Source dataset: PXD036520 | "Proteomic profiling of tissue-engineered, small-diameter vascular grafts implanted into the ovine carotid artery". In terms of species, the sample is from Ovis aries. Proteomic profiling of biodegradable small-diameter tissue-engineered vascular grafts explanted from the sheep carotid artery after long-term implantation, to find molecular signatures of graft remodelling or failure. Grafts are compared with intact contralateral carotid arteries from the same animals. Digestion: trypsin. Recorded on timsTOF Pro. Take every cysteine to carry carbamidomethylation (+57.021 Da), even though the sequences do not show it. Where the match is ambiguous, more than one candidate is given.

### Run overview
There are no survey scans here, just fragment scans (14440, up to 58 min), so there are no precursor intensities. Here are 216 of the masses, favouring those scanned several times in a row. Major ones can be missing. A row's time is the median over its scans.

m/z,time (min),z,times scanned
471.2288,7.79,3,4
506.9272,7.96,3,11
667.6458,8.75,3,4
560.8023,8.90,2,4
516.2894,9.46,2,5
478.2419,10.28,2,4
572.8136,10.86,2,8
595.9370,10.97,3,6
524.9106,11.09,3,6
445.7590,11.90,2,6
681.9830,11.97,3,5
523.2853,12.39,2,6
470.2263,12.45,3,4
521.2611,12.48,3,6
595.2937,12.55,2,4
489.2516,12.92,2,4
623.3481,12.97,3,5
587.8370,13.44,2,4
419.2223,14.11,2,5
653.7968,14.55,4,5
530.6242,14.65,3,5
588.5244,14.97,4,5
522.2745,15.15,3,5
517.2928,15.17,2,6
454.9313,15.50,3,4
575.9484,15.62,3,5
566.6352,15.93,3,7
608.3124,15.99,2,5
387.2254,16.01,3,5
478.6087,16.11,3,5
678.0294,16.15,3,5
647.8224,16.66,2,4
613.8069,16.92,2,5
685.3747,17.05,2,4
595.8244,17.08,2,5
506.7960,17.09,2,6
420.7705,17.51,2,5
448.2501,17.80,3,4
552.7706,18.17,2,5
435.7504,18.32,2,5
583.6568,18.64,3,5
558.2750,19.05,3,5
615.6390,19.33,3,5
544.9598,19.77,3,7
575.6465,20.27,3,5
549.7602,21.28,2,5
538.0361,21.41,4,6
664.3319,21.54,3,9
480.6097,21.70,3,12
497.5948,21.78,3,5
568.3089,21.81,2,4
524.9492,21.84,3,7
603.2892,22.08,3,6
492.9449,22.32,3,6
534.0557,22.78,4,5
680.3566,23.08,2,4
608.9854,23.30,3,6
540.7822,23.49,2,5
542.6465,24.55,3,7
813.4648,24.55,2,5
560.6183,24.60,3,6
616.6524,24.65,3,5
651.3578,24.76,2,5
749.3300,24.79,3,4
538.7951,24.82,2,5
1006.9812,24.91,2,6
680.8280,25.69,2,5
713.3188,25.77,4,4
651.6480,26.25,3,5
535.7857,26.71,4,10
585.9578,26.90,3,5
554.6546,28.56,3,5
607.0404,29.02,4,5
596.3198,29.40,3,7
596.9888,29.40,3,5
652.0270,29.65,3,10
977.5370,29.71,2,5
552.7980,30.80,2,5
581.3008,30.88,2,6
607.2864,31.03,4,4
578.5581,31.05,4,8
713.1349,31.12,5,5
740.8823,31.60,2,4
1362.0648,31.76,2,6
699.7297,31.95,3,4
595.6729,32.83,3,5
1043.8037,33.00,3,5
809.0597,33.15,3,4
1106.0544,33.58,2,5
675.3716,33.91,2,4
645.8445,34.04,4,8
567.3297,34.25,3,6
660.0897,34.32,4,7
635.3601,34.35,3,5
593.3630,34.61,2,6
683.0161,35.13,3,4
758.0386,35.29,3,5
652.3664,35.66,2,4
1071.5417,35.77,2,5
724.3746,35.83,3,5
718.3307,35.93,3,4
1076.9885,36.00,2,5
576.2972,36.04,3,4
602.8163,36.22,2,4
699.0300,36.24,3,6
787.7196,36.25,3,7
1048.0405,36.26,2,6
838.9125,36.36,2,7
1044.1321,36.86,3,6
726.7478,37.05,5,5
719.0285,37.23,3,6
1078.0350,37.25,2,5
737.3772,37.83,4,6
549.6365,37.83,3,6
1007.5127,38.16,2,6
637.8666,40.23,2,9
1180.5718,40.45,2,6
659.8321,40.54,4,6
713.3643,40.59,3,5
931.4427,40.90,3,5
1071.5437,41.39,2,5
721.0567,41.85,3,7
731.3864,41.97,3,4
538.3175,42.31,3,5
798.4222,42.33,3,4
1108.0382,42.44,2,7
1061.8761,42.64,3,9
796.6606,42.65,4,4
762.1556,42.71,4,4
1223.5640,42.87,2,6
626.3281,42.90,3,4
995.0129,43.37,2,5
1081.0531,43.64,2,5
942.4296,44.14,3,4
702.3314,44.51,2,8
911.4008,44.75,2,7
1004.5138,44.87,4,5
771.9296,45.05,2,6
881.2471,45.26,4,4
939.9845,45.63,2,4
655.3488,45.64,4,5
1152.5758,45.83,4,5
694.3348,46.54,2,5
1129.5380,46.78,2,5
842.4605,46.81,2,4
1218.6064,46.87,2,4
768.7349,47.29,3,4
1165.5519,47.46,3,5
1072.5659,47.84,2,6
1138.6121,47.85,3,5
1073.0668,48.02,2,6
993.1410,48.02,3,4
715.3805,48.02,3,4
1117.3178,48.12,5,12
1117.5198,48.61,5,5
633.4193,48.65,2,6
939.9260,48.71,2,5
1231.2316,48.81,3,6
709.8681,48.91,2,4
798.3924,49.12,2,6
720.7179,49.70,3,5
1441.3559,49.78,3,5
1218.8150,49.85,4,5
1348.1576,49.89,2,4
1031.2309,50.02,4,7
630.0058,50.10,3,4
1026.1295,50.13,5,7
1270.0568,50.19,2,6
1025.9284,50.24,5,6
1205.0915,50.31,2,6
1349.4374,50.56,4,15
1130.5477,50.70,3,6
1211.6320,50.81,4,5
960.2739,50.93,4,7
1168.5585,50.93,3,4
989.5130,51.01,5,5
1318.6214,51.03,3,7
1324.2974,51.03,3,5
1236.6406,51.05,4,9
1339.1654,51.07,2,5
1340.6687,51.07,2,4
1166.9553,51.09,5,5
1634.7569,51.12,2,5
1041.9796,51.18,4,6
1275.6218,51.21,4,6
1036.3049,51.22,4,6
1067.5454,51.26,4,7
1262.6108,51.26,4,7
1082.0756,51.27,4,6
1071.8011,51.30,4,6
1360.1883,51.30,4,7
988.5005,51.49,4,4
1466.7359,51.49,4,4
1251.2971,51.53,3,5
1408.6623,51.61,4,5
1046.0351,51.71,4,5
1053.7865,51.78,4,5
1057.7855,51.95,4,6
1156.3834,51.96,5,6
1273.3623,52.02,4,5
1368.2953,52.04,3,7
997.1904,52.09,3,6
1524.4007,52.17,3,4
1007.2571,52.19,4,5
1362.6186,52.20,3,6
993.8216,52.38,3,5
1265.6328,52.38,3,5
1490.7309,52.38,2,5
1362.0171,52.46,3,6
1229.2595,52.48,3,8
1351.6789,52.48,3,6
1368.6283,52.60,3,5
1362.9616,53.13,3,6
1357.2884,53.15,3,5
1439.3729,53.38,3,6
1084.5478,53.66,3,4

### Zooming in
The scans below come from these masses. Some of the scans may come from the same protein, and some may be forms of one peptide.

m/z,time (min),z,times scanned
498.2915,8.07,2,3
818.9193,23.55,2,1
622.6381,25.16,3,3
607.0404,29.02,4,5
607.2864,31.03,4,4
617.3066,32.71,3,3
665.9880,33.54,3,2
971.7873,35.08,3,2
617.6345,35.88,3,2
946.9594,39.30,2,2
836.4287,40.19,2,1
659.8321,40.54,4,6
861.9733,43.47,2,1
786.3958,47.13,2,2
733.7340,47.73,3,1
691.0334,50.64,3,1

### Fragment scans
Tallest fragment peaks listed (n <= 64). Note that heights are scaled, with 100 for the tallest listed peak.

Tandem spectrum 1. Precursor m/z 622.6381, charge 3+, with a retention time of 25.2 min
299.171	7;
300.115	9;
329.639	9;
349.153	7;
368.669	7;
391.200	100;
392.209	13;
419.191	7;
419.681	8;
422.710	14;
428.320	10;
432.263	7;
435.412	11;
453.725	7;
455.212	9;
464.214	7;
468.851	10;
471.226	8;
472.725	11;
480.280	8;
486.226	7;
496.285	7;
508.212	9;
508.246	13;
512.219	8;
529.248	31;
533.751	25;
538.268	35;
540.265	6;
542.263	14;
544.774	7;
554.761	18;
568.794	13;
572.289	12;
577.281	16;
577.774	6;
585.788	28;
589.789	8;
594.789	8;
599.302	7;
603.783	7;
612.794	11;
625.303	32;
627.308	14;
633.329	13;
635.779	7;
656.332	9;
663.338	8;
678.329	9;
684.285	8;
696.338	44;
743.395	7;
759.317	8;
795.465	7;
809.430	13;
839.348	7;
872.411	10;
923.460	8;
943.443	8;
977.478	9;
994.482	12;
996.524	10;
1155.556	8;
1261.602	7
What each peak is:
y3 +PKM[Oxidation]: 391.200
y4 +F: 538.268
y5 +S: 625.303
y6 +A: 696.338
y7 +L: 809.430
y8 +N: 923.460
b4: 471.226
b5 +A: 542.263
b7 +CG: 759.317
b8 +I: 872.411
b9 +A: 943.443
b10 2+ +N: 529.248
b11 2+ +L: 585.788
y6-H2O: 678.329
y8-NH3 2+: 453.725
y9-NH3: 977.478
b6-H2O: 684.285
b11-NH3 2+: 577.281
b12-NH3 2+: 612.794
IAN internal: 299.171
Peptide call: NKNNACGIANLASFPKM[Oxidation] 99%
Protein: Cathepsin K (CTSK, A0AC11BD06)

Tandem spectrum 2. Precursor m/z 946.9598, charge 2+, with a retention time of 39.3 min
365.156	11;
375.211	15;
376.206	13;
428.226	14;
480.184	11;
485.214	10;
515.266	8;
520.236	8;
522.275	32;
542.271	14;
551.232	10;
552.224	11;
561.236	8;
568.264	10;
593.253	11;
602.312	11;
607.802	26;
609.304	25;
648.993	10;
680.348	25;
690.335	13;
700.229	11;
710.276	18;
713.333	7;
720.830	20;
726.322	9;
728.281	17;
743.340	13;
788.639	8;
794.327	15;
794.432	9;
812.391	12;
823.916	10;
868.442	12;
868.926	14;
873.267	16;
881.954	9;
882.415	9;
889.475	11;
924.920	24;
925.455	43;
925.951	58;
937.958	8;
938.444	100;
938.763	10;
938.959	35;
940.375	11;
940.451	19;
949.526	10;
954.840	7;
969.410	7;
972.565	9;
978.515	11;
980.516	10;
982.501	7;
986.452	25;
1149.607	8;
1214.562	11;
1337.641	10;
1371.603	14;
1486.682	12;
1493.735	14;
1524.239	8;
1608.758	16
What each peak is:
y3 +PKM: 375.211
y4 +F: 522.275
y5 +S: 609.304
y6 +A: 680.348
y9 +ANL: 978.515
y14: 1493.735
y16 2+ +KN: 868.442
b9: 986.452
y8-H2O: 889.475
b6-NH3: 728.281
b9-NH3: 969.410
b9-NH3 2+: 485.214
prec-H2O 2+: 937.958
prec-NH3 2+: 938.444
KNNA internal: 428.226
Peptide call: [Carbamyl]-NKNNACGIANLASFPKM 80%
Protein: Cathepsin K (CTSK, A0AC11BD06), if the peptide is right

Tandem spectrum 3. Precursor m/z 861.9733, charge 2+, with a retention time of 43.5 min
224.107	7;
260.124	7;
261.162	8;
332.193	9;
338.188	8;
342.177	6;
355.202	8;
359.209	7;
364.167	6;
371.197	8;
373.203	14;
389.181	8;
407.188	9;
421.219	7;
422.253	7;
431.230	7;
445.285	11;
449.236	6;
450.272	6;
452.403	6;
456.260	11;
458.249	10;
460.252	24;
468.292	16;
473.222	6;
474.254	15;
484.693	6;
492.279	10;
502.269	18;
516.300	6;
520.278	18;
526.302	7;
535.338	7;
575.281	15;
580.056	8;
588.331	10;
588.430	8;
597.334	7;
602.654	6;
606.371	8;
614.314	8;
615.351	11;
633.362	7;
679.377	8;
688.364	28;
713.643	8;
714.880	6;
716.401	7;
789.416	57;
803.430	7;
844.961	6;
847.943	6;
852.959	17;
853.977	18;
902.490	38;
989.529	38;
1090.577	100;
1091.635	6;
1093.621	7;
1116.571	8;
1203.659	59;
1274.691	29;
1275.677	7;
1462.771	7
What each peak is:
y3 +SPR: 359.209
y4 +T: 460.252
y5 +D: 575.281
y6 +L: 688.364
y7 +T: 789.416
y8 +L: 902.490
y9 +S: 989.529
y10 +T: 1090.577
y11 +L: 1203.659
y12 +A: 1274.691
y14 +ST: 1462.771
b2 +LF: 261.162
b4 +ST: 449.236
b5 +A: 520.278
b6 +L: 633.362
y3-NH3: 342.177
y13-H2O 2+: 679.377
b4-H2O: 431.230
b5-H2O: 502.269
b6-H2O: 615.351
b7-H2O: 716.401
b8-H2O: 803.430
prec-H2O 2+: 852.959
STA internal: 260.124
Peptide call: LFSTALTSLTLDTSPR 90%
Protein: Coronin 7 (CORO7, A0AC11CR86)

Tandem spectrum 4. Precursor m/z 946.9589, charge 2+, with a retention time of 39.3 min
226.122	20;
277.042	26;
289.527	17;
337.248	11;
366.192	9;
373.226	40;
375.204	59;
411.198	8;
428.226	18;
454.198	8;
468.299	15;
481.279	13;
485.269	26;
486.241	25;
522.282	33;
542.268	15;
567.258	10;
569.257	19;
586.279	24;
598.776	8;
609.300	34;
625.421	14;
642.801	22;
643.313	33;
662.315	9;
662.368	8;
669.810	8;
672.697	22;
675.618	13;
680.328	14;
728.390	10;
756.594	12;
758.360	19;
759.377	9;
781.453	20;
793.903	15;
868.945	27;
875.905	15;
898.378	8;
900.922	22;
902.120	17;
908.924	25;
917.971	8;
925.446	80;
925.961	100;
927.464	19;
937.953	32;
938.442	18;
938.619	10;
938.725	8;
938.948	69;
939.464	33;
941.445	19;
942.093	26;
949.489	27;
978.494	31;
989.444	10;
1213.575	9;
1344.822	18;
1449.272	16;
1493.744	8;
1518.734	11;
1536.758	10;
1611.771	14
What each peak is: none
Peptide call: no peptide assigned

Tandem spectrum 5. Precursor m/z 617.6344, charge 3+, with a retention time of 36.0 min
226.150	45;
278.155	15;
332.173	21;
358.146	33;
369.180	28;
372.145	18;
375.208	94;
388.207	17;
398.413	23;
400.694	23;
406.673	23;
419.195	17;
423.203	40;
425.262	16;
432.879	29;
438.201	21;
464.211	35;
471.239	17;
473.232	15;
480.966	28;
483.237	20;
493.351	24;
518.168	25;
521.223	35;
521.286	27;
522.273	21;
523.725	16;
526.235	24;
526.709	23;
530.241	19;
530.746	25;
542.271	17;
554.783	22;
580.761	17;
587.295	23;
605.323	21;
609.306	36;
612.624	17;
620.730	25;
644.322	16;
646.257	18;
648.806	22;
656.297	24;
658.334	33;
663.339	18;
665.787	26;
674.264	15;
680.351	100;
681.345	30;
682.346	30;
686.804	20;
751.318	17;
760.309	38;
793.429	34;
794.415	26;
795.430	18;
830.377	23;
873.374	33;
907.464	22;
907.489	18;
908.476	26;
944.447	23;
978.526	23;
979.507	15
What each peak is:
y2 +KM: 278.155
y3 +P: 375.208
y4 +F: 522.273
y5 +S: 609.306
y6 +A: 680.351
y7 +L: 793.429
y8 +N: 907.464
y9 +A: 978.526
b7: 760.309
b8 +I: 873.374
y7-H2O 2+: 388.207
y13-H2O 2+: 681.345
b5-NH3: 526.235
b7-NH3 2+: 372.145
b9-NH3 2+: 464.211
b10-NH3 2+: 521.223
b13-H2O 2+: 656.297
Peptide call: N[Deamidated]KNNACGIANLASFPKM 45%; alternatively NKN[Deamidated]NACGIANLASFPKM 20%; alternatively NKNN[Deamidated]ACGIANLASFPKM 15%
Localization is not certain.
Protein: Cathepsin K (CTSK, A0AC11BD06)

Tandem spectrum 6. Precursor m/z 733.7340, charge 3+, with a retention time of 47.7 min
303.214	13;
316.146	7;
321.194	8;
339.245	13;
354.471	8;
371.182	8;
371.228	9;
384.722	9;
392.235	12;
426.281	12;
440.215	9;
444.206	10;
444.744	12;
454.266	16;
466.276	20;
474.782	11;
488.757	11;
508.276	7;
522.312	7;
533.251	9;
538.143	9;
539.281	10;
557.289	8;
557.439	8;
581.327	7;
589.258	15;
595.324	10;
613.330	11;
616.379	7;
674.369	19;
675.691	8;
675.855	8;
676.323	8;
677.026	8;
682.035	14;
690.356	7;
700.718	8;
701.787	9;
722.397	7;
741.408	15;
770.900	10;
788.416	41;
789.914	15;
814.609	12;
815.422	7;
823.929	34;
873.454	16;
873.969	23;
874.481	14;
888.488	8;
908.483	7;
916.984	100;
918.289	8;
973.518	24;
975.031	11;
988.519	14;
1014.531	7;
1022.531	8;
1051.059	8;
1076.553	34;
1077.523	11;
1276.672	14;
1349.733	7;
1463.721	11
What each peak is:
y2 +RK: 303.214
y3 +Y: 466.276
y5 +QF: 741.408
y6 +F: 888.488
y6 2+: 444.744
y8 +TS: 1076.553
y9 2+ +L: 595.324
y10 +S: 1276.672
y11 2+ +A: 674.369
y13 2+ +ID: 788.416
y14 2+ +A: 823.929
y15 2+ +V: 873.454
y16 2+ +S: 916.984
y17 2+ +I: 973.518
b5: 454.266
y14-NH3 2+: 815.422
y16-NH3 2+: 908.483
ISVA internal: 371.228
Peptide call: VGPISVAIDASLTSFQFYRK 99%
Protein: Cathepsin K (CTSK, A0AC11BD06)

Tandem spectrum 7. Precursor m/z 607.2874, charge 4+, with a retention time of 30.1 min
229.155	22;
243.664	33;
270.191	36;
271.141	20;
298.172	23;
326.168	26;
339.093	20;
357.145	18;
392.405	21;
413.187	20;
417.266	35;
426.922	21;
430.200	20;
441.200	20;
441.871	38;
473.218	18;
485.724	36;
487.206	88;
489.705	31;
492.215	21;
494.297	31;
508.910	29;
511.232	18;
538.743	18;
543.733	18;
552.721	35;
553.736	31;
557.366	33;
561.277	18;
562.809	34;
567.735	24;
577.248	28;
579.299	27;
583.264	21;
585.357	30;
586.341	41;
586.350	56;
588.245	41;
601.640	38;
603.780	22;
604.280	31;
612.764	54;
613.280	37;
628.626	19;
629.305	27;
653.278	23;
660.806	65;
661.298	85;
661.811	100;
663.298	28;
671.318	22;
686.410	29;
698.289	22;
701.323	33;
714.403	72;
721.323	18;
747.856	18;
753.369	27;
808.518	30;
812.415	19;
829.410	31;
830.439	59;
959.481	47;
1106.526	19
What each peak is:
y11 2+: 612.764
y12 2+ +P: 661.298
y12 3+: 441.200
b2 +LR: 270.191
b3 +F: 417.266
b5 +PA: 585.357
b6 +E: 714.403
b7 +D: 829.410
y5-NH3: 583.264
y6-NH3: 698.289
y9-H2O 2+: 489.705
y11-H2O 2+: 603.780
PDL internal: 326.168
y11-H2O 2+ isotope: 604.280
Peptide call: LRFPAEDEFPDLSGHN[Deamidated]NHMAK 20%; alternatively LRFPAEDEFPDLSGHNN[Deamidated]HMAK 20%
Localization is not certain.
Protein: Creatine kinase B (CKB, A0AC11DGU1), if the peptide is right

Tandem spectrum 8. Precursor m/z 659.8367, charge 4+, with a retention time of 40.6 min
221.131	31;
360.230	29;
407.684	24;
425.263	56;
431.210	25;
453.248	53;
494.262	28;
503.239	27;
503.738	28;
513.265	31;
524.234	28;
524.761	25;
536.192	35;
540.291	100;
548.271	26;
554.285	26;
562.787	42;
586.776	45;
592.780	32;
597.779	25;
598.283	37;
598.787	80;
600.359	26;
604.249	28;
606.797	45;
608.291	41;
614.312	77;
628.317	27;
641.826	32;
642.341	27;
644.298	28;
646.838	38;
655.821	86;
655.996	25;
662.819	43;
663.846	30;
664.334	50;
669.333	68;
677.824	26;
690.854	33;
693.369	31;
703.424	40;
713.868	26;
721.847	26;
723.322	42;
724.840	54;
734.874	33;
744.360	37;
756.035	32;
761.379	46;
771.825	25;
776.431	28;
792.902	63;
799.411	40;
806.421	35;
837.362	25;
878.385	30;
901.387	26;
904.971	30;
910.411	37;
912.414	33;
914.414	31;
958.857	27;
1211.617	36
What each peak is:
y3 +HLR: 425.263
y4 +D: 540.291
y5 +E: 669.333
y7 +NE: 912.414
y10 2+ +VWI: 655.821
b5: 608.291
b6 +D: 723.322
b7 +N: 837.362
b11 2+: 663.846
b13 2+ +VW: 806.421
y9-NH3 2+: 597.779
b9-H2O 2+: 524.761
b10-H2O 2+: 598.283
b10-NH3 2+: 598.787
FLV internal: 360.230
Peptide call: GIWHNDNKTFLVWINEEDHLR 90%
Protein: Creatine kinase B (CKB, A0AC11DGU1)

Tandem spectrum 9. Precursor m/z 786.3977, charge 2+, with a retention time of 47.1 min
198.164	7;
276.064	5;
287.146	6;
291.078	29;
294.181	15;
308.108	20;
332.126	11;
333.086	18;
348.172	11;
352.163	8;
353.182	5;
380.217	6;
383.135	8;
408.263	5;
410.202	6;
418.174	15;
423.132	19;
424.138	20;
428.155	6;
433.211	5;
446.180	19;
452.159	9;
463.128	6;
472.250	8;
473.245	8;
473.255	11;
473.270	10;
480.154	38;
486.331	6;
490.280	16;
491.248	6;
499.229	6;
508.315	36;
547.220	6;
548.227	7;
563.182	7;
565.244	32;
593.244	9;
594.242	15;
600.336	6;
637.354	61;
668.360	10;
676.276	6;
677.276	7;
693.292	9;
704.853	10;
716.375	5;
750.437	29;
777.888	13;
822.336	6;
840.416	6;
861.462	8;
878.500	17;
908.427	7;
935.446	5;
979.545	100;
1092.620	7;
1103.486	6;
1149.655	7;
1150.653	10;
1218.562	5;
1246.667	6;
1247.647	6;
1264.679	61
What each peak is:
y2 +FK: 294.181
y4 +TL: 508.315
y5 +E: 637.354
y6 +I: 750.437
y7 +Q: 878.500
y8 +T: 979.545
y8 2+: 490.280
y9 +L: 1092.620
y10 +G: 1149.655
y11 +N[Deamidated]: 1264.679
b2 +FC: 308.108
b3 +N[Deamidated]: 423.132
b4 +G: 480.154
b5 +L: 593.244
b7 +TQ: 822.336
b8 +I: 935.446
y7-NH3: 861.462
y11-H2O: 1246.667
y11-NH3: 1247.647
b4-NH3: 463.128
b6-H2O: 676.276
a4: 452.159
a5: 565.244
prec-NH3 2+: 777.888
CN[Deamidated] internal: 276.064
CN[Deamidated]G internal: 333.086
ETLF internal: 491.248
y10 isotope: 1150.653
Peptide call: FCN[Deamidated]GLTQIETLFK 99%
Protein: Creatine kinase B (CKB, A0AC11DGU1)

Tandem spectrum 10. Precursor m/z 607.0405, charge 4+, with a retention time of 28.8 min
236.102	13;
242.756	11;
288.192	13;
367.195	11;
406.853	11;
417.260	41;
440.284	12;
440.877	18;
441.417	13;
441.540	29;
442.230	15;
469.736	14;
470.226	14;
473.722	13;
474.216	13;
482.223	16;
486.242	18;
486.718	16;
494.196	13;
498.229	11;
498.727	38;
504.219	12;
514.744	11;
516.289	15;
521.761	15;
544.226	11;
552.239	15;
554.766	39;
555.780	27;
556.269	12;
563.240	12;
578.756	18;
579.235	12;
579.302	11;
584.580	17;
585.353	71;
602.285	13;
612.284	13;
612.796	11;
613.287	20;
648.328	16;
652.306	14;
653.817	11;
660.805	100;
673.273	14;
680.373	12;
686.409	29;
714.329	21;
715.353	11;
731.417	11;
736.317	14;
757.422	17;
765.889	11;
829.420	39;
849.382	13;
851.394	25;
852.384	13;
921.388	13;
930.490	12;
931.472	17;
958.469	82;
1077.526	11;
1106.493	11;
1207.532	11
What each peak is:
y4: 486.242
y6 +NN: 714.329
y7 +H: 851.394
y9 2+ +SG: 498.229
y10 2+ +L: 554.766
y11 2+ +D: 612.284
y12 2+ +P: 660.805
y12 3+: 440.877
b3 +LRF: 417.260
b5 +PA: 585.353
b7 +ED: 829.420
b8 +E: 958.469
y12-NH3 2+: 652.306
PDLSG internal: 470.226
Peptide call: LRFPAEDEFPDLSGHNNHMAK 99%
Protein: Creatine kinase B (CKB, A0AC11DGU1)

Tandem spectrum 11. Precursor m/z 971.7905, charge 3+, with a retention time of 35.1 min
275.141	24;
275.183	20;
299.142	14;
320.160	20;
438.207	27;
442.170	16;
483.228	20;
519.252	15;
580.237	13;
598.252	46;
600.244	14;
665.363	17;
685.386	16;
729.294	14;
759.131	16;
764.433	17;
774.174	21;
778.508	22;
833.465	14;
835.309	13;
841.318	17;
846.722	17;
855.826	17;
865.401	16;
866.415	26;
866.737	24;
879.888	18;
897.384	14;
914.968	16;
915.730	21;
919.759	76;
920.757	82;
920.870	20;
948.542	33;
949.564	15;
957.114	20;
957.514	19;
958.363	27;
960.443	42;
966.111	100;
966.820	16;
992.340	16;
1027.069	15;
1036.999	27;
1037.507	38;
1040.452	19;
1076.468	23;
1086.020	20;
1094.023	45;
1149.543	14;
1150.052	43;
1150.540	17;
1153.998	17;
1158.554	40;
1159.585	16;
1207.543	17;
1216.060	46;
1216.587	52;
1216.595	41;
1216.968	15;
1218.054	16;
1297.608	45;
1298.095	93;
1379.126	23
What each peak is:
y6: 665.363
y7 +V: 764.433
y9 +LA: 948.542
y13 2+: 685.386
y19 2+: 1036.999
y20 2+ +N: 1094.023
y21 2+ +E: 1158.554
y22 2+ +D: 1216.060
y23 2+ +Y: 1297.608
y23 3+: 865.401
y24 2+ +Y: 1379.126
y24 3+: 919.759
b3 +GVY: 320.160
b4 +Y: 483.228
b5 +D: 598.252
y21-H2O 2+: 1149.543
y21-NH3 2+: 1150.052
y22-NH3 2+: 1207.543
b5-H2O: 580.237
prec-NH3 3+: 966.111
y19 2+ isotope: 1037.507
Peptide call: GVYYDENCNSDNLNHAVLAVGYGIQK 90%
Protein: Cathepsin K (CTSK, A0AC11BD06)

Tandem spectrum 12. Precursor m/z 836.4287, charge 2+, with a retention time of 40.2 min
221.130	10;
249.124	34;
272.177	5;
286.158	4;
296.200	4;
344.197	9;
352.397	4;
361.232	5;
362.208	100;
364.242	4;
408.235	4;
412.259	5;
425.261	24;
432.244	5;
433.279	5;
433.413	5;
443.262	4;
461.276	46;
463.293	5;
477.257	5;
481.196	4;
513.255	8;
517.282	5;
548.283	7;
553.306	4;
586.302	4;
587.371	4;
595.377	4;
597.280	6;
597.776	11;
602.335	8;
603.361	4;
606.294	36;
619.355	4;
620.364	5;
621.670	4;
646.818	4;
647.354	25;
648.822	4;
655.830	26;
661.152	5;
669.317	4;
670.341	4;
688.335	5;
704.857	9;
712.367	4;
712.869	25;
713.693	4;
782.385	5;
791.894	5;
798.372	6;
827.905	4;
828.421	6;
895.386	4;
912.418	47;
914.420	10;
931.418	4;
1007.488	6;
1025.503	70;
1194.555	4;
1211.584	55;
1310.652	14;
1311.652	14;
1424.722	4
Against scan 8, the neutral mass is about 964.47 Da lighter. Shared peaks include that scan's y3, y7 and y10 2+.
What each peak is:
y3 +HLR: 425.261
y6 +EED: 798.372
y7 +N: 912.418
y8 +I: 1025.503
y8 2+: 513.255
y9 +W: 1211.584
y9 2+: 606.294
y10 +V: 1310.652
y10 2+: 655.830
y11 2+ +L: 712.367
b2 +TF: 249.124
b3 +L: 362.208
b4 +V: 461.276
b5 +W: 647.354
y3-NH3: 408.235
y7-NH3: 895.386
y8-H2O: 1007.488
y9-NH3: 1194.555
y9-NH3 2+: 597.776
y10-H2O 2+: 646.818
b3-H2O: 344.197
b4-H2O: 443.262
a2: 221.130
a4: 433.279
VW internal: 286.158
y10 isotope: 1311.652
Peptide call: TFLVWINEEDHLR 99%
Protein: Creatine kinase B (CKB, A0AC11DGU1)

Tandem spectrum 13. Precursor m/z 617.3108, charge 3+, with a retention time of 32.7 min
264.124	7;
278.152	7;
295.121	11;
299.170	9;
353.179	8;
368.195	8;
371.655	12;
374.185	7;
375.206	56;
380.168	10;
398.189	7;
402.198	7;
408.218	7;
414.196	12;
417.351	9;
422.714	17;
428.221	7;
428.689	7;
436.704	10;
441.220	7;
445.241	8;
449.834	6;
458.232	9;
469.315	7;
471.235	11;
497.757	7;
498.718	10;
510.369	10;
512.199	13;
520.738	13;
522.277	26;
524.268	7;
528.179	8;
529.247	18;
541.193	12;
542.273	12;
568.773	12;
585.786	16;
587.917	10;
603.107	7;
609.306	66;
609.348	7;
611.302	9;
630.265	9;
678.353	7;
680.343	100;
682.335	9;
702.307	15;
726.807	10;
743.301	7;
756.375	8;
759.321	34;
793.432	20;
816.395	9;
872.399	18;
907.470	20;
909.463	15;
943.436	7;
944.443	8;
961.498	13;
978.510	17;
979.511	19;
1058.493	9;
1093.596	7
Against scan 1, this peptide measures about 15.98 Da lighter. Recurring here: scan 1's b4, b5, b7, b8, b9, b10 2+ and b11 2+. Shifted by that mass: scan 1's y4 to 522.277, y5 to 609.306, y6 to 680.343, y7 to 793.432, y8 to 907.470.
What each peak is:
y2 +KM: 278.152
y3 +P: 375.206
y4 +F: 522.277
y5 +S: 609.306
y6 +A: 680.343
y7 +L: 793.432
y8 +N: 907.470
y9 +A: 978.510
b4: 471.235
b5 +A: 542.273
b6 +C: 702.307
b7 +G: 759.321
b7 2+: 380.168
b8 +I: 872.399
b8 2+: 436.704
b9 +A: 943.436
b10 2+ +N: 529.247
b11 2+ +L: 585.786
y8-H2O 2+: 445.241
y9-NH3: 961.498
b5-H2O: 524.268
b7-NH3 2+: 371.655
b10-NH3 2+: 520.738
prec-H2O 3+: 611.302
IAN internal: 299.170
b9 isotope: 944.443
y9 isotope: 979.511
Peptide call: NKNNACGIANLASFPKM 90%
Protein: Cathepsin K (CTSK, A0AC11BD06)

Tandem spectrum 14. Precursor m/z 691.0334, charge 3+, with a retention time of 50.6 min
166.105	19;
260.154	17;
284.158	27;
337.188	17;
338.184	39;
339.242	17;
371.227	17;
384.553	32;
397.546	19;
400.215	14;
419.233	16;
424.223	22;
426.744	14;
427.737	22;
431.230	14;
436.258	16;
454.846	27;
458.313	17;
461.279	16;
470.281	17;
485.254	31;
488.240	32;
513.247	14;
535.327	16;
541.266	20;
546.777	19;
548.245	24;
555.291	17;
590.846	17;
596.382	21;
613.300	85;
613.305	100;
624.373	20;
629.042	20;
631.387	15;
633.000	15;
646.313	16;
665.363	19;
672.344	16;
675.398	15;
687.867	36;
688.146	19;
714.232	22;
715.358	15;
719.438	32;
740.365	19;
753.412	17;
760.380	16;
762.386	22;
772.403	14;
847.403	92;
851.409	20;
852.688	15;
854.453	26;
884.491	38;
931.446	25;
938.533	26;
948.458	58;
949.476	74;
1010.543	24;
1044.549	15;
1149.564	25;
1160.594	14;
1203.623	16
Against scan 6, the neutral mass is about 128.10 Da lighter. Moved by the same mass: that scan's y3 to 338.184 (y2 here), y5 to 613.305 (y4 here), y6 to 760.380 (y5 here), y8 to 948.458 (y7 here).
What each peak is:
y2 +YR: 338.184
y3 +F: 485.254
y4 +Q: 613.305
y5 +F: 760.380
y6 +S: 847.403
y7 +T: 948.458
b7: 624.373
b11: 1010.543
y7-NH3: 931.446
y12-H2O 2+: 715.358
y17-NH3 2+: 949.476
b5-H2O: 436.258
b6-H2O: 535.327
b8-H2O: 719.438
a7: 596.382
ISVA internal: 371.227
Peptide call: VGPISVAIDASLTSFQFYR 90%
Protein: Cathepsin K (CTSK, A0AC11BD06)

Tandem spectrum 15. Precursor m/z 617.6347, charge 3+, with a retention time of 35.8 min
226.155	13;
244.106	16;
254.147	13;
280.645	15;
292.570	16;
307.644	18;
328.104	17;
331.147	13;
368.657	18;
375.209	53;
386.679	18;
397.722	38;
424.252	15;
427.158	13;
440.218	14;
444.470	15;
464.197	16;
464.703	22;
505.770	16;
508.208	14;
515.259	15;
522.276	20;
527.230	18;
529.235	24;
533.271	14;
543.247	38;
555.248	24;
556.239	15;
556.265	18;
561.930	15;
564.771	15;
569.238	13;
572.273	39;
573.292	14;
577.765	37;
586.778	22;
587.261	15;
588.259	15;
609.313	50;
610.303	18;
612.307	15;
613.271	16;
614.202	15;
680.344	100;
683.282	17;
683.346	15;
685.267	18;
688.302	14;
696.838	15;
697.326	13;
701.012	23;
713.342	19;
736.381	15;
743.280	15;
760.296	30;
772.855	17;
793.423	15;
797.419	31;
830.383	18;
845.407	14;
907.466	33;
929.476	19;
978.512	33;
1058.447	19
What each peak is:
y3 +PKM: 375.209
y4 +F: 522.276
y5 +S: 609.313
y6 +A: 680.344
y7 +L: 793.423
y8 +N: 907.466
y9 +A: 978.512
b5: 543.247
b7 +CG: 760.296
b6-H2O: 685.267
b7-NH3: 743.280
b9-NH3 2+: 464.197
b11-NH3 2+: 577.765
a5: 515.259
CGI internal: 331.147
Peptide call: N[Deamidated]KNNACGIANLASFPKM 50%; alternatively NKN[Deamidated]NACGIANLASFPKM 25%; alternatively NKNN[Deamidated]ACGIANLASFPKM 25%
Localization is not certain.
Protein: Cathepsin K (CTSK, A0AC11BD06)

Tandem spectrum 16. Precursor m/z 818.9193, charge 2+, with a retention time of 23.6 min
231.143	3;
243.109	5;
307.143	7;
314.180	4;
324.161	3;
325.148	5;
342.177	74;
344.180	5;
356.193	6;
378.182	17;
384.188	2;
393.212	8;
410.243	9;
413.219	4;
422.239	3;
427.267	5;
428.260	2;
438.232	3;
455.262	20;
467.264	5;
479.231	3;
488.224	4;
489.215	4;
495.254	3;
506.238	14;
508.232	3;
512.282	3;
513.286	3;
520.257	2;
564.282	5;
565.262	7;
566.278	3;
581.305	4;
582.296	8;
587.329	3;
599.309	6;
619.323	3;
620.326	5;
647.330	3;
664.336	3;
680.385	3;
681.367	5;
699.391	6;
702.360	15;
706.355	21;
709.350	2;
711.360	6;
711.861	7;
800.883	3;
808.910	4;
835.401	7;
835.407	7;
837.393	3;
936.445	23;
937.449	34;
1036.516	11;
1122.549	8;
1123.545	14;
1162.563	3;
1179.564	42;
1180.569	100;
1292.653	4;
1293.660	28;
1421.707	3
What each peak is:
b7: 582.296
b12: 1123.545
b13 +G: 1180.569
b7-H2O: 564.282
b9-H2O: 706.355
b13-H2O: 1162.563
Peptide call: GPIAEGGAAGRWGPGQR 40%
Protein: ETS domain-containing protein (JEQ12_001516, A0A836AQ81), if the peptide is right
Likely also present: VNQIGSVTESLQACK/2 at m/z 817.42, with y2 307.143, b3 342.177, y3 378.182, b4 455.262, y4 506.238, b5 512.282, y5 619.323, y7 835.401, y8 936.445, y10 1122.549, y11 1179.564, y12 1292.653

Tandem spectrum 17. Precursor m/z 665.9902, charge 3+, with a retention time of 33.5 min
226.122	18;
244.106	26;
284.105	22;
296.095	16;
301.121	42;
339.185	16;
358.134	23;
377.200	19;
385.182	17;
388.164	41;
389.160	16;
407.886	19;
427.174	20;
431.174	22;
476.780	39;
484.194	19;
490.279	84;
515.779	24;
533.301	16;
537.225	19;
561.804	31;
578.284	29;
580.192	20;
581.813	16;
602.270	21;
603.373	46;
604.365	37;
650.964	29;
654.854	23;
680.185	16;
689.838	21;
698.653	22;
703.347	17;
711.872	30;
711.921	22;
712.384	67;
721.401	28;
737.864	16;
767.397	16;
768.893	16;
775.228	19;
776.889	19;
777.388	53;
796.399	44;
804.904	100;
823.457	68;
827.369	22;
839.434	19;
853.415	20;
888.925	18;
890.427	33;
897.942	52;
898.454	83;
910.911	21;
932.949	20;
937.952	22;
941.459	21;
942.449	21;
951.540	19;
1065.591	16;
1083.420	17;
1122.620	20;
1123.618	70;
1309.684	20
What each peak is:
y3 +MAR: 377.200
y4 +L: 490.279
y5 +I: 603.373
y7 +GY: 823.457
y8 +K: 951.540
y9 +N: 1065.591
y9 2+: 533.301
y10 +G: 1122.620
y10 2+: 561.804
y11 2+ +W: 654.854
y12 2+ +N: 711.872
y14 2+ +GE: 804.904
y15 2+ +W: 897.942
y16 2+ +S: 941.459
b3 +NSW: 388.164
y12-NH3 2+: 703.347
y13-H2O 2+: 767.397
y14-NH3 2+: 796.399
y15-H2O 2+: 888.925
y16-NH3 2+: 932.949
b4-H2O: 427.174
Peptide call: NSWGENWGNKGYILMAR 99%
Protein: Cathepsin K (CTSK, A0AC11BD06)

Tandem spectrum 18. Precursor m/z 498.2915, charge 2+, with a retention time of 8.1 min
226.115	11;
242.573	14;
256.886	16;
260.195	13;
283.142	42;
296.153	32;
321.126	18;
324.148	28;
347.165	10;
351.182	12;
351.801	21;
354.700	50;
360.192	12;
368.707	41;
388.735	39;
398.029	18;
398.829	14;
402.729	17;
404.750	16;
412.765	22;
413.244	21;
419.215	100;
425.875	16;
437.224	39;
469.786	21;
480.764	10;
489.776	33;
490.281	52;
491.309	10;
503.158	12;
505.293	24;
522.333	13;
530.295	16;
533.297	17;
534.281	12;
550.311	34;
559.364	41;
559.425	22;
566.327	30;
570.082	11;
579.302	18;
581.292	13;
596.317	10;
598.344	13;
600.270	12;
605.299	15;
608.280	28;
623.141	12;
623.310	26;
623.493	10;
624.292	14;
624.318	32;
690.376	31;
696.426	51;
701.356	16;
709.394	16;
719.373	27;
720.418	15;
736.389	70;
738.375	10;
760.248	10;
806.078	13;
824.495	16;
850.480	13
What each peak is:
y2 +IK: 260.195
y4 +WI: 559.364
y5 +H: 696.426
y6 2+ +K: 412.765
y7 2+ +N: 469.786
b4: 437.224
b5 +W: 623.310
b6 +I: 736.389
b6 2+: 368.707
b3-NH3: 283.142
b4-H2O: 419.215
b5-H2O: 605.299
b6-NH3: 719.373
b6-NH3 2+: 360.192
prec-NH3 2+: 489.776
Peptide call: GNKHWIIK 99%
Protein: Cathepsin K (CTSK, A0AC11BD06)

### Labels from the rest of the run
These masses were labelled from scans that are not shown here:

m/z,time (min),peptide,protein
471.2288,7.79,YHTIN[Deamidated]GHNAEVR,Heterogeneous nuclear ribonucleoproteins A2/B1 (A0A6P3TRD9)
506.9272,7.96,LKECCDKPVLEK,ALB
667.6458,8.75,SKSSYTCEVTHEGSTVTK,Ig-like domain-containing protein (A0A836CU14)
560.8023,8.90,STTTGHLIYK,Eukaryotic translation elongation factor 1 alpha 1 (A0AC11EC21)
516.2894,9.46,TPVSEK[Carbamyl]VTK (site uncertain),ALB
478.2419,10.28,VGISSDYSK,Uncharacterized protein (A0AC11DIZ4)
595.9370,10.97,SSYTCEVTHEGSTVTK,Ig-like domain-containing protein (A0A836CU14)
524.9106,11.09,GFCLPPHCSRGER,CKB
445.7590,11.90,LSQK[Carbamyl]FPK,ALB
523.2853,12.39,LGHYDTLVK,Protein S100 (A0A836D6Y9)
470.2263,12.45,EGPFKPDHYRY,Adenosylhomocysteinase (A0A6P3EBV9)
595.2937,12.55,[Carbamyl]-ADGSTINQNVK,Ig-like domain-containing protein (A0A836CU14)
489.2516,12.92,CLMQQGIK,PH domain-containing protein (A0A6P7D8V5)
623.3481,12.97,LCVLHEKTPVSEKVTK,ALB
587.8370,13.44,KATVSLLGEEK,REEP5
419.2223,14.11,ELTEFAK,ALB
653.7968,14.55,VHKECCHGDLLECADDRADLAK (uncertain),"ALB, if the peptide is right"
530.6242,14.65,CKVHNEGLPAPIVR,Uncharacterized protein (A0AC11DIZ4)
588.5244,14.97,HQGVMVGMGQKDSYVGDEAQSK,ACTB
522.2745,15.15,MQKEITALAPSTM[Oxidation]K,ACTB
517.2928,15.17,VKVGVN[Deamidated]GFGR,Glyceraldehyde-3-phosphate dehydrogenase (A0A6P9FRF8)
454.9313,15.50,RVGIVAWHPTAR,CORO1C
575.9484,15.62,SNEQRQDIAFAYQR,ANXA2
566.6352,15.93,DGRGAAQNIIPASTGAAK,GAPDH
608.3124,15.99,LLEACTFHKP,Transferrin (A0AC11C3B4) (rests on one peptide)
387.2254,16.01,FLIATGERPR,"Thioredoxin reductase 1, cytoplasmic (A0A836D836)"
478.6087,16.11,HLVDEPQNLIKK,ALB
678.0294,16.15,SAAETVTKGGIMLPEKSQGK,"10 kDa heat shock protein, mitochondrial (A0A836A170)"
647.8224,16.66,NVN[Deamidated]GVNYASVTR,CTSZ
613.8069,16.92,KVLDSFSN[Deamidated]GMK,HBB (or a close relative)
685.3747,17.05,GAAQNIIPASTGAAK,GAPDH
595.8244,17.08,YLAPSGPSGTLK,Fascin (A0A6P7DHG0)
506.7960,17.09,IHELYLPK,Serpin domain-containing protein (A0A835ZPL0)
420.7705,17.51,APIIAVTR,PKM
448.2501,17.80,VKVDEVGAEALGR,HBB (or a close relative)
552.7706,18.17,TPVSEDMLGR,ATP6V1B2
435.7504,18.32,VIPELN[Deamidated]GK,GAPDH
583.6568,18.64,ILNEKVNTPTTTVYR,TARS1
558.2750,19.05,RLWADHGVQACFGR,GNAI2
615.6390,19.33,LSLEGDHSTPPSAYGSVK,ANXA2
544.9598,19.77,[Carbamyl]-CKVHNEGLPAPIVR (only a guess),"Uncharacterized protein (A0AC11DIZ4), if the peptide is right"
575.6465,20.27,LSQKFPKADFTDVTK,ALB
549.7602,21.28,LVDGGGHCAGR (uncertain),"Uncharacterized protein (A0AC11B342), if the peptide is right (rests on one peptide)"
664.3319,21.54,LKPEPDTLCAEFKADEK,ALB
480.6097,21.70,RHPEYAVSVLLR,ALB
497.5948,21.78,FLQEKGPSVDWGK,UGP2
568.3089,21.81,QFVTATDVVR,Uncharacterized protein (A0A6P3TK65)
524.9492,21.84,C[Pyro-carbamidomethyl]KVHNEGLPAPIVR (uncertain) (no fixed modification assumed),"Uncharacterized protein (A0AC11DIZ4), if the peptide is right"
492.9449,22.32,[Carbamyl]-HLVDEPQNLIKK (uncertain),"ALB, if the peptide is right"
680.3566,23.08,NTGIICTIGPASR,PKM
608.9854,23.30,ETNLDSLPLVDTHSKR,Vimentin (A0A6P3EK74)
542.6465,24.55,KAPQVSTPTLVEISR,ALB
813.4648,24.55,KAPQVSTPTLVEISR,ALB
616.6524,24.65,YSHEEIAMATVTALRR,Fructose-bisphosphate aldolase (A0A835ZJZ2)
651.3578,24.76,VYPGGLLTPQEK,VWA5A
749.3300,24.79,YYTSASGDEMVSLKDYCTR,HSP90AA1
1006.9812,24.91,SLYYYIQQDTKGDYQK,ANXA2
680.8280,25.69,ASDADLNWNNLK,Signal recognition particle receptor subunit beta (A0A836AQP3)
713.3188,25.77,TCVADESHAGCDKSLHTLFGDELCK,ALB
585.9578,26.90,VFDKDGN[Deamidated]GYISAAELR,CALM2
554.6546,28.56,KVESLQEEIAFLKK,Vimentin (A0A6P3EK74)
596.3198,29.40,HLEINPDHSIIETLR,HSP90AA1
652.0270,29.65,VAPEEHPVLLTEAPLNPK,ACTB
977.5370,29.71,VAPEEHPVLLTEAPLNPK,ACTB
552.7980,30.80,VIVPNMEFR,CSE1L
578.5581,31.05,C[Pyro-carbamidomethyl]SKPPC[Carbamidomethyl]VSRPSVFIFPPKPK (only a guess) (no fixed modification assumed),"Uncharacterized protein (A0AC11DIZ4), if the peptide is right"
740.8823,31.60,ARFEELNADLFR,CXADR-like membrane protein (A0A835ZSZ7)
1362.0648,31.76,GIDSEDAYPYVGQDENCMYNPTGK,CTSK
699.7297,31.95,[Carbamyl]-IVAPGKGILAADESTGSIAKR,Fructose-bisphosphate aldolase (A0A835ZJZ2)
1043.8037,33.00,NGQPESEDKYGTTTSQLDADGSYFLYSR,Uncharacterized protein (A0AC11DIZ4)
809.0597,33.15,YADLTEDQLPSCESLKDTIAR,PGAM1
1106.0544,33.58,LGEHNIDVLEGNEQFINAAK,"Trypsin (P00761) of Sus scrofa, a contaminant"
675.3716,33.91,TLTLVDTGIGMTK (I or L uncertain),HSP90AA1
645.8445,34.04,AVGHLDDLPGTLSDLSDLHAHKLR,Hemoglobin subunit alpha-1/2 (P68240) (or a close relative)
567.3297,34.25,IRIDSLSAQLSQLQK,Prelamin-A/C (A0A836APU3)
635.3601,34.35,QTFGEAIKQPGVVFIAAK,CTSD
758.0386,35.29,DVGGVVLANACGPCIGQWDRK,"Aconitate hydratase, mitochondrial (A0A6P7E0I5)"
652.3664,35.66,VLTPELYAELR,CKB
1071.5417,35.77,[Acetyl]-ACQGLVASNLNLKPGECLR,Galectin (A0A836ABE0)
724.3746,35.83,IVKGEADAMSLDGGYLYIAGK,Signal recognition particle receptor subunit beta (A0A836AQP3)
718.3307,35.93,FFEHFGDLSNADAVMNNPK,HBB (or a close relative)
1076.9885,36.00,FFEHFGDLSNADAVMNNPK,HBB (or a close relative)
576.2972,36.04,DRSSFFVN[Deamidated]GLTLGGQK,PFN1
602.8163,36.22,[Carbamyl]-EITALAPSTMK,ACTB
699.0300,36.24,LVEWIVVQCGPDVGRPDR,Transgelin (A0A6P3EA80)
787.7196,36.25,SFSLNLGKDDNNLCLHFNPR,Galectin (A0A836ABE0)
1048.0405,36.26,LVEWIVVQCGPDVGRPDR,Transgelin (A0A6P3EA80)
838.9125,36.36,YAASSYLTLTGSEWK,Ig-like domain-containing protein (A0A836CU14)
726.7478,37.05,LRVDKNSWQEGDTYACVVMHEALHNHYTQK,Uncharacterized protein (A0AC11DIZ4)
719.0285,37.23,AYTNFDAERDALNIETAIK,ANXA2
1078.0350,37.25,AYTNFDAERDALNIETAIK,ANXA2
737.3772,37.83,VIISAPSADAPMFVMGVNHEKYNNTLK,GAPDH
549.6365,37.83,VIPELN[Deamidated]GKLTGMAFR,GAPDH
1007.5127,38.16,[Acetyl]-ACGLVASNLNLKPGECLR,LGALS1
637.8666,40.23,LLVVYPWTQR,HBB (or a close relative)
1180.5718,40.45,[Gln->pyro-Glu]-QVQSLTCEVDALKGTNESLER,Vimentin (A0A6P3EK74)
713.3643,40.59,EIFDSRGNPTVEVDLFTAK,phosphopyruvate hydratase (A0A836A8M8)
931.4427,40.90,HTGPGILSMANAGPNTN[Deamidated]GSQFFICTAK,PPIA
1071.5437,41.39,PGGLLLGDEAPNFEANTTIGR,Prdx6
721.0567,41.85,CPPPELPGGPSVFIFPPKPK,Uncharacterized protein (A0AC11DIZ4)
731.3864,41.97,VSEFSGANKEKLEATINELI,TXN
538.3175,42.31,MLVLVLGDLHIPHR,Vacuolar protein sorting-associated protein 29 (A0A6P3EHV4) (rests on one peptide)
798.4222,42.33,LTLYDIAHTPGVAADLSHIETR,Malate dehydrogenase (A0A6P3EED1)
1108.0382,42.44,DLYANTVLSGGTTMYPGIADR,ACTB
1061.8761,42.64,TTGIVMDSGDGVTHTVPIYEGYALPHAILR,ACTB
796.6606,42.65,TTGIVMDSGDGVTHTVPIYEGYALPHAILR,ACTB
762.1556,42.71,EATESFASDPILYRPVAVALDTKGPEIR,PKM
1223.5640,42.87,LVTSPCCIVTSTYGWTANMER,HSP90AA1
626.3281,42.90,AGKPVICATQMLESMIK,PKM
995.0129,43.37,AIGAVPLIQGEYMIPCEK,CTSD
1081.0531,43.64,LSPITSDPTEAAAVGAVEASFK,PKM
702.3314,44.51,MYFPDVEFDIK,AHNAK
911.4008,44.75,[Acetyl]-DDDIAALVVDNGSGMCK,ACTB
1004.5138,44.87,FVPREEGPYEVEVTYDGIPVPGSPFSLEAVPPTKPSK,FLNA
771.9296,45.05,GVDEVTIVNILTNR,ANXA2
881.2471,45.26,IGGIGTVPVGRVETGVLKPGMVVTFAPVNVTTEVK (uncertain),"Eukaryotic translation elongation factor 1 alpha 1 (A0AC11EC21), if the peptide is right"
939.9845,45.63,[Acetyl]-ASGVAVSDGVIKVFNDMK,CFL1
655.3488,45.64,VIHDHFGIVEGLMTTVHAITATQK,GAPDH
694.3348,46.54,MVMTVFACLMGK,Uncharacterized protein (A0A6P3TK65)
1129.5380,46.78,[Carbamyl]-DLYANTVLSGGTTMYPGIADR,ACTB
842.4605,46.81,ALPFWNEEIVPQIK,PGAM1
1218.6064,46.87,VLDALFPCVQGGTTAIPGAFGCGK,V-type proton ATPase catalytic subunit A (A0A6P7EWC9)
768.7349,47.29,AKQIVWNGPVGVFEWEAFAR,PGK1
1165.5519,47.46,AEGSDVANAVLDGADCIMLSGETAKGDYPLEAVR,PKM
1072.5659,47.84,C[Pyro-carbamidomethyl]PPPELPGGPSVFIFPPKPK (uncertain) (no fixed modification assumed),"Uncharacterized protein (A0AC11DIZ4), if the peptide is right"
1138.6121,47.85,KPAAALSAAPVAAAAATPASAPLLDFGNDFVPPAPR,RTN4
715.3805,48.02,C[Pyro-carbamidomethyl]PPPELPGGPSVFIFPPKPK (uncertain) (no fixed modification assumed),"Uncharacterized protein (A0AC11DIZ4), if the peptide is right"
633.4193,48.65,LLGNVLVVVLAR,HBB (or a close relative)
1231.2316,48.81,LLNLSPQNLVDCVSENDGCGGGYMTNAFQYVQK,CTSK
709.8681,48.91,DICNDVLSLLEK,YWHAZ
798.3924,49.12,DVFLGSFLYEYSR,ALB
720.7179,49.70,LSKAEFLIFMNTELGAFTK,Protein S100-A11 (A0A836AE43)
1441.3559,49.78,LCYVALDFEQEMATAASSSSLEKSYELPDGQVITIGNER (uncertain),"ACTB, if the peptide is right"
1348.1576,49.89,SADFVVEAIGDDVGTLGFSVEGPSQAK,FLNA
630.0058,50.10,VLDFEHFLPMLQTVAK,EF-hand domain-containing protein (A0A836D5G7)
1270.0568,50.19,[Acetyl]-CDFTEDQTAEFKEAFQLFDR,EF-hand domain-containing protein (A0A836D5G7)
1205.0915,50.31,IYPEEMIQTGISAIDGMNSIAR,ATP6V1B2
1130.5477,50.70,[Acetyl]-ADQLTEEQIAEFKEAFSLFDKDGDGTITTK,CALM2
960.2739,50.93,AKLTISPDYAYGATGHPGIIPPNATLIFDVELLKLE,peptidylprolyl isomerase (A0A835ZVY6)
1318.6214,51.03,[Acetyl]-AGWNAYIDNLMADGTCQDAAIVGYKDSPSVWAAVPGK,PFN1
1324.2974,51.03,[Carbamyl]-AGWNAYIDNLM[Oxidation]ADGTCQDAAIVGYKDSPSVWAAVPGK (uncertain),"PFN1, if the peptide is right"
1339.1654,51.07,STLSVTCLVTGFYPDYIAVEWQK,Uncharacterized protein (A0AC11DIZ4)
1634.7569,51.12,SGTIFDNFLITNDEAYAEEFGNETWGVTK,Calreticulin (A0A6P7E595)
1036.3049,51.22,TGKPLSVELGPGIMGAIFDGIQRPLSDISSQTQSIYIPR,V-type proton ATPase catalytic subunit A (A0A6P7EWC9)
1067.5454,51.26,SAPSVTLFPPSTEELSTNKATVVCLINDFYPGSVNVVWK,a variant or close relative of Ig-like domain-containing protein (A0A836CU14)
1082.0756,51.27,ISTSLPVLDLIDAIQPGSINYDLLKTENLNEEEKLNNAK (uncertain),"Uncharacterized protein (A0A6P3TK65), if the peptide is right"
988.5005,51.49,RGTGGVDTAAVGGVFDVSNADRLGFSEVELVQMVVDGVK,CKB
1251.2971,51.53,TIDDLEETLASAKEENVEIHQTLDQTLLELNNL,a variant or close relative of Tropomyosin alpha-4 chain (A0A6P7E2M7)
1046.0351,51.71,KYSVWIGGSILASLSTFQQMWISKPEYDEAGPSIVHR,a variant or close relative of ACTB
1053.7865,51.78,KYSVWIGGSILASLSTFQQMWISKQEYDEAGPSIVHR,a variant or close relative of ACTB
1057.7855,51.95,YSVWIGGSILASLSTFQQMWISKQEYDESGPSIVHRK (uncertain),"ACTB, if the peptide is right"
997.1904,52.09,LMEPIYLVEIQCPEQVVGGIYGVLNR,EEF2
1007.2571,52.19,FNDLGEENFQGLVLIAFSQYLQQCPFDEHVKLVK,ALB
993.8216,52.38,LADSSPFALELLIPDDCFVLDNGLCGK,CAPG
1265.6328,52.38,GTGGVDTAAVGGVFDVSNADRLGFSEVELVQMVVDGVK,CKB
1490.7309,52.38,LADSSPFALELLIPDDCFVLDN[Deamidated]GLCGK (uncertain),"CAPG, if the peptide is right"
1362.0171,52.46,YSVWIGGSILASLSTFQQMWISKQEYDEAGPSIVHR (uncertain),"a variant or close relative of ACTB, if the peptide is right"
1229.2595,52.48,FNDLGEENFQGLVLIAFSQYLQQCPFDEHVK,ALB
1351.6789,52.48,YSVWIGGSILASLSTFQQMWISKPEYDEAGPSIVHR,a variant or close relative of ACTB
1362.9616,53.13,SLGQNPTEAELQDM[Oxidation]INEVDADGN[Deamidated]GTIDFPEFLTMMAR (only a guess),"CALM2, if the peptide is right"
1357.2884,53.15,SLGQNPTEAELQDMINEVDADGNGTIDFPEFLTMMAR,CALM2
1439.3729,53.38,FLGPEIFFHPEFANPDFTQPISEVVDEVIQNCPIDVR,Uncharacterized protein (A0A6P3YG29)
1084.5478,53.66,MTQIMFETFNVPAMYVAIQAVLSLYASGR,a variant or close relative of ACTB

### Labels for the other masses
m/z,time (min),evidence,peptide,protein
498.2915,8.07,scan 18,GNKHWIIK,CTSK
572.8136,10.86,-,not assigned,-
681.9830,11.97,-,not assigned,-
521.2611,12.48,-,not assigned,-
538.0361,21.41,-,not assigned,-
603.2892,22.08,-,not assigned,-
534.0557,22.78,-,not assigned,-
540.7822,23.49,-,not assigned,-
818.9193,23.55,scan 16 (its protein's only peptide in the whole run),GPIAEGGAAGRWGPGQR (only a guess),"ETS domain-containing protein (A0A836AQ81), if the peptide is right (rests on one peptide)"
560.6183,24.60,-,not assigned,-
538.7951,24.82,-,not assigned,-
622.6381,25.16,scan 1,NKNNACGIANLASFPKM[Oxidation],CTSK
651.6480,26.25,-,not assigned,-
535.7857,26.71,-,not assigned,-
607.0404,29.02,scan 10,LRFPAEDEFPDLSGHNNHMAK,CKB
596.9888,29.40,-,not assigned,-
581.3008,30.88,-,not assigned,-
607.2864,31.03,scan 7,LRFPAEDEFPDLSGHN[Deamidated]NHMAK (only a guess),"CKB, if the peptide is right"
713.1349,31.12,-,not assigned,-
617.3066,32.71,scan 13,NKNNACGIANLASFPKM,CTSK
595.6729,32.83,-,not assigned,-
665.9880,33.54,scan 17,NSWGENWGNKGYILMAR,CTSK
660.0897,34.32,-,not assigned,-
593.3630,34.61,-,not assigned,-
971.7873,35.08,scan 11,GVYYDENCNSDNLNHAVLAVGYGIQK,CTSK
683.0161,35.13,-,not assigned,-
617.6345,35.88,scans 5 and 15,N[Deamidated]KNNACGIANLASFPKM (site uncertain),CTSK
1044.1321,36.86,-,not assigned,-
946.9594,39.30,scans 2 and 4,[Carbamyl]-NKNNACGIANLASFPKM (uncertain),"CTSK, if the peptide is right"
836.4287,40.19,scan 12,TFLVWINEEDHLR,CKB
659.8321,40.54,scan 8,GIWHNDNKTFLVWINEEDHLR,CKB
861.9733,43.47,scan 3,LFSTALTSLTLDTSPR,CORO7
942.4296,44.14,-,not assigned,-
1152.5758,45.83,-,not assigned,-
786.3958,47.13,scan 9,FCN[Deamidated]GLTQIETLFK,CKB
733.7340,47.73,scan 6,VGPISVAIDASLTSFQFYRK,CTSK
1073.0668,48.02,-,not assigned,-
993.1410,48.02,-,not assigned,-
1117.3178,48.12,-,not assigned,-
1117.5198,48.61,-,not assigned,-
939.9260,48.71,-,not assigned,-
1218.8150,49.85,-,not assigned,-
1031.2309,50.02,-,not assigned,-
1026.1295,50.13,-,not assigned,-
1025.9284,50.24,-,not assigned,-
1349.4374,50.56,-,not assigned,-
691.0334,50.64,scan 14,VGPISVAIDASLTSFQFYR,CTSK
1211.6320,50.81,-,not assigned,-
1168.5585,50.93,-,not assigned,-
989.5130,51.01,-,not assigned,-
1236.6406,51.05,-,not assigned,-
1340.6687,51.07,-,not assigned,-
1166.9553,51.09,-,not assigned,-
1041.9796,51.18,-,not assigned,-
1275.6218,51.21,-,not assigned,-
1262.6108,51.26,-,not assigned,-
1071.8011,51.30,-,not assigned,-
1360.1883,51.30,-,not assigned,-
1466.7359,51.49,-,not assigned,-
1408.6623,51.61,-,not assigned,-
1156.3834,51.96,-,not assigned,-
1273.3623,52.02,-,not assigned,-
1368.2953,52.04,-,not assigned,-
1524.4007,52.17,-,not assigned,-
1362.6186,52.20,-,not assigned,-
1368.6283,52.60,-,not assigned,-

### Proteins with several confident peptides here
- Scans 1, 5, 6, 11, 13, 14, 15, 17 and 18: 6 peptides of Cathepsin K (CTSK, A0AC11BD06). These scans cover residues 243-330 of its 330 residues. Scan 2 may belong here too.
- Scans 8, 9, 10 and 12: 4 peptides of Creatine kinase B (CKB, A0AC11DGU1). These scans cover residues 67-87, 271-291 and 308-320 of its 436 residues. Scan 7 may belong here too.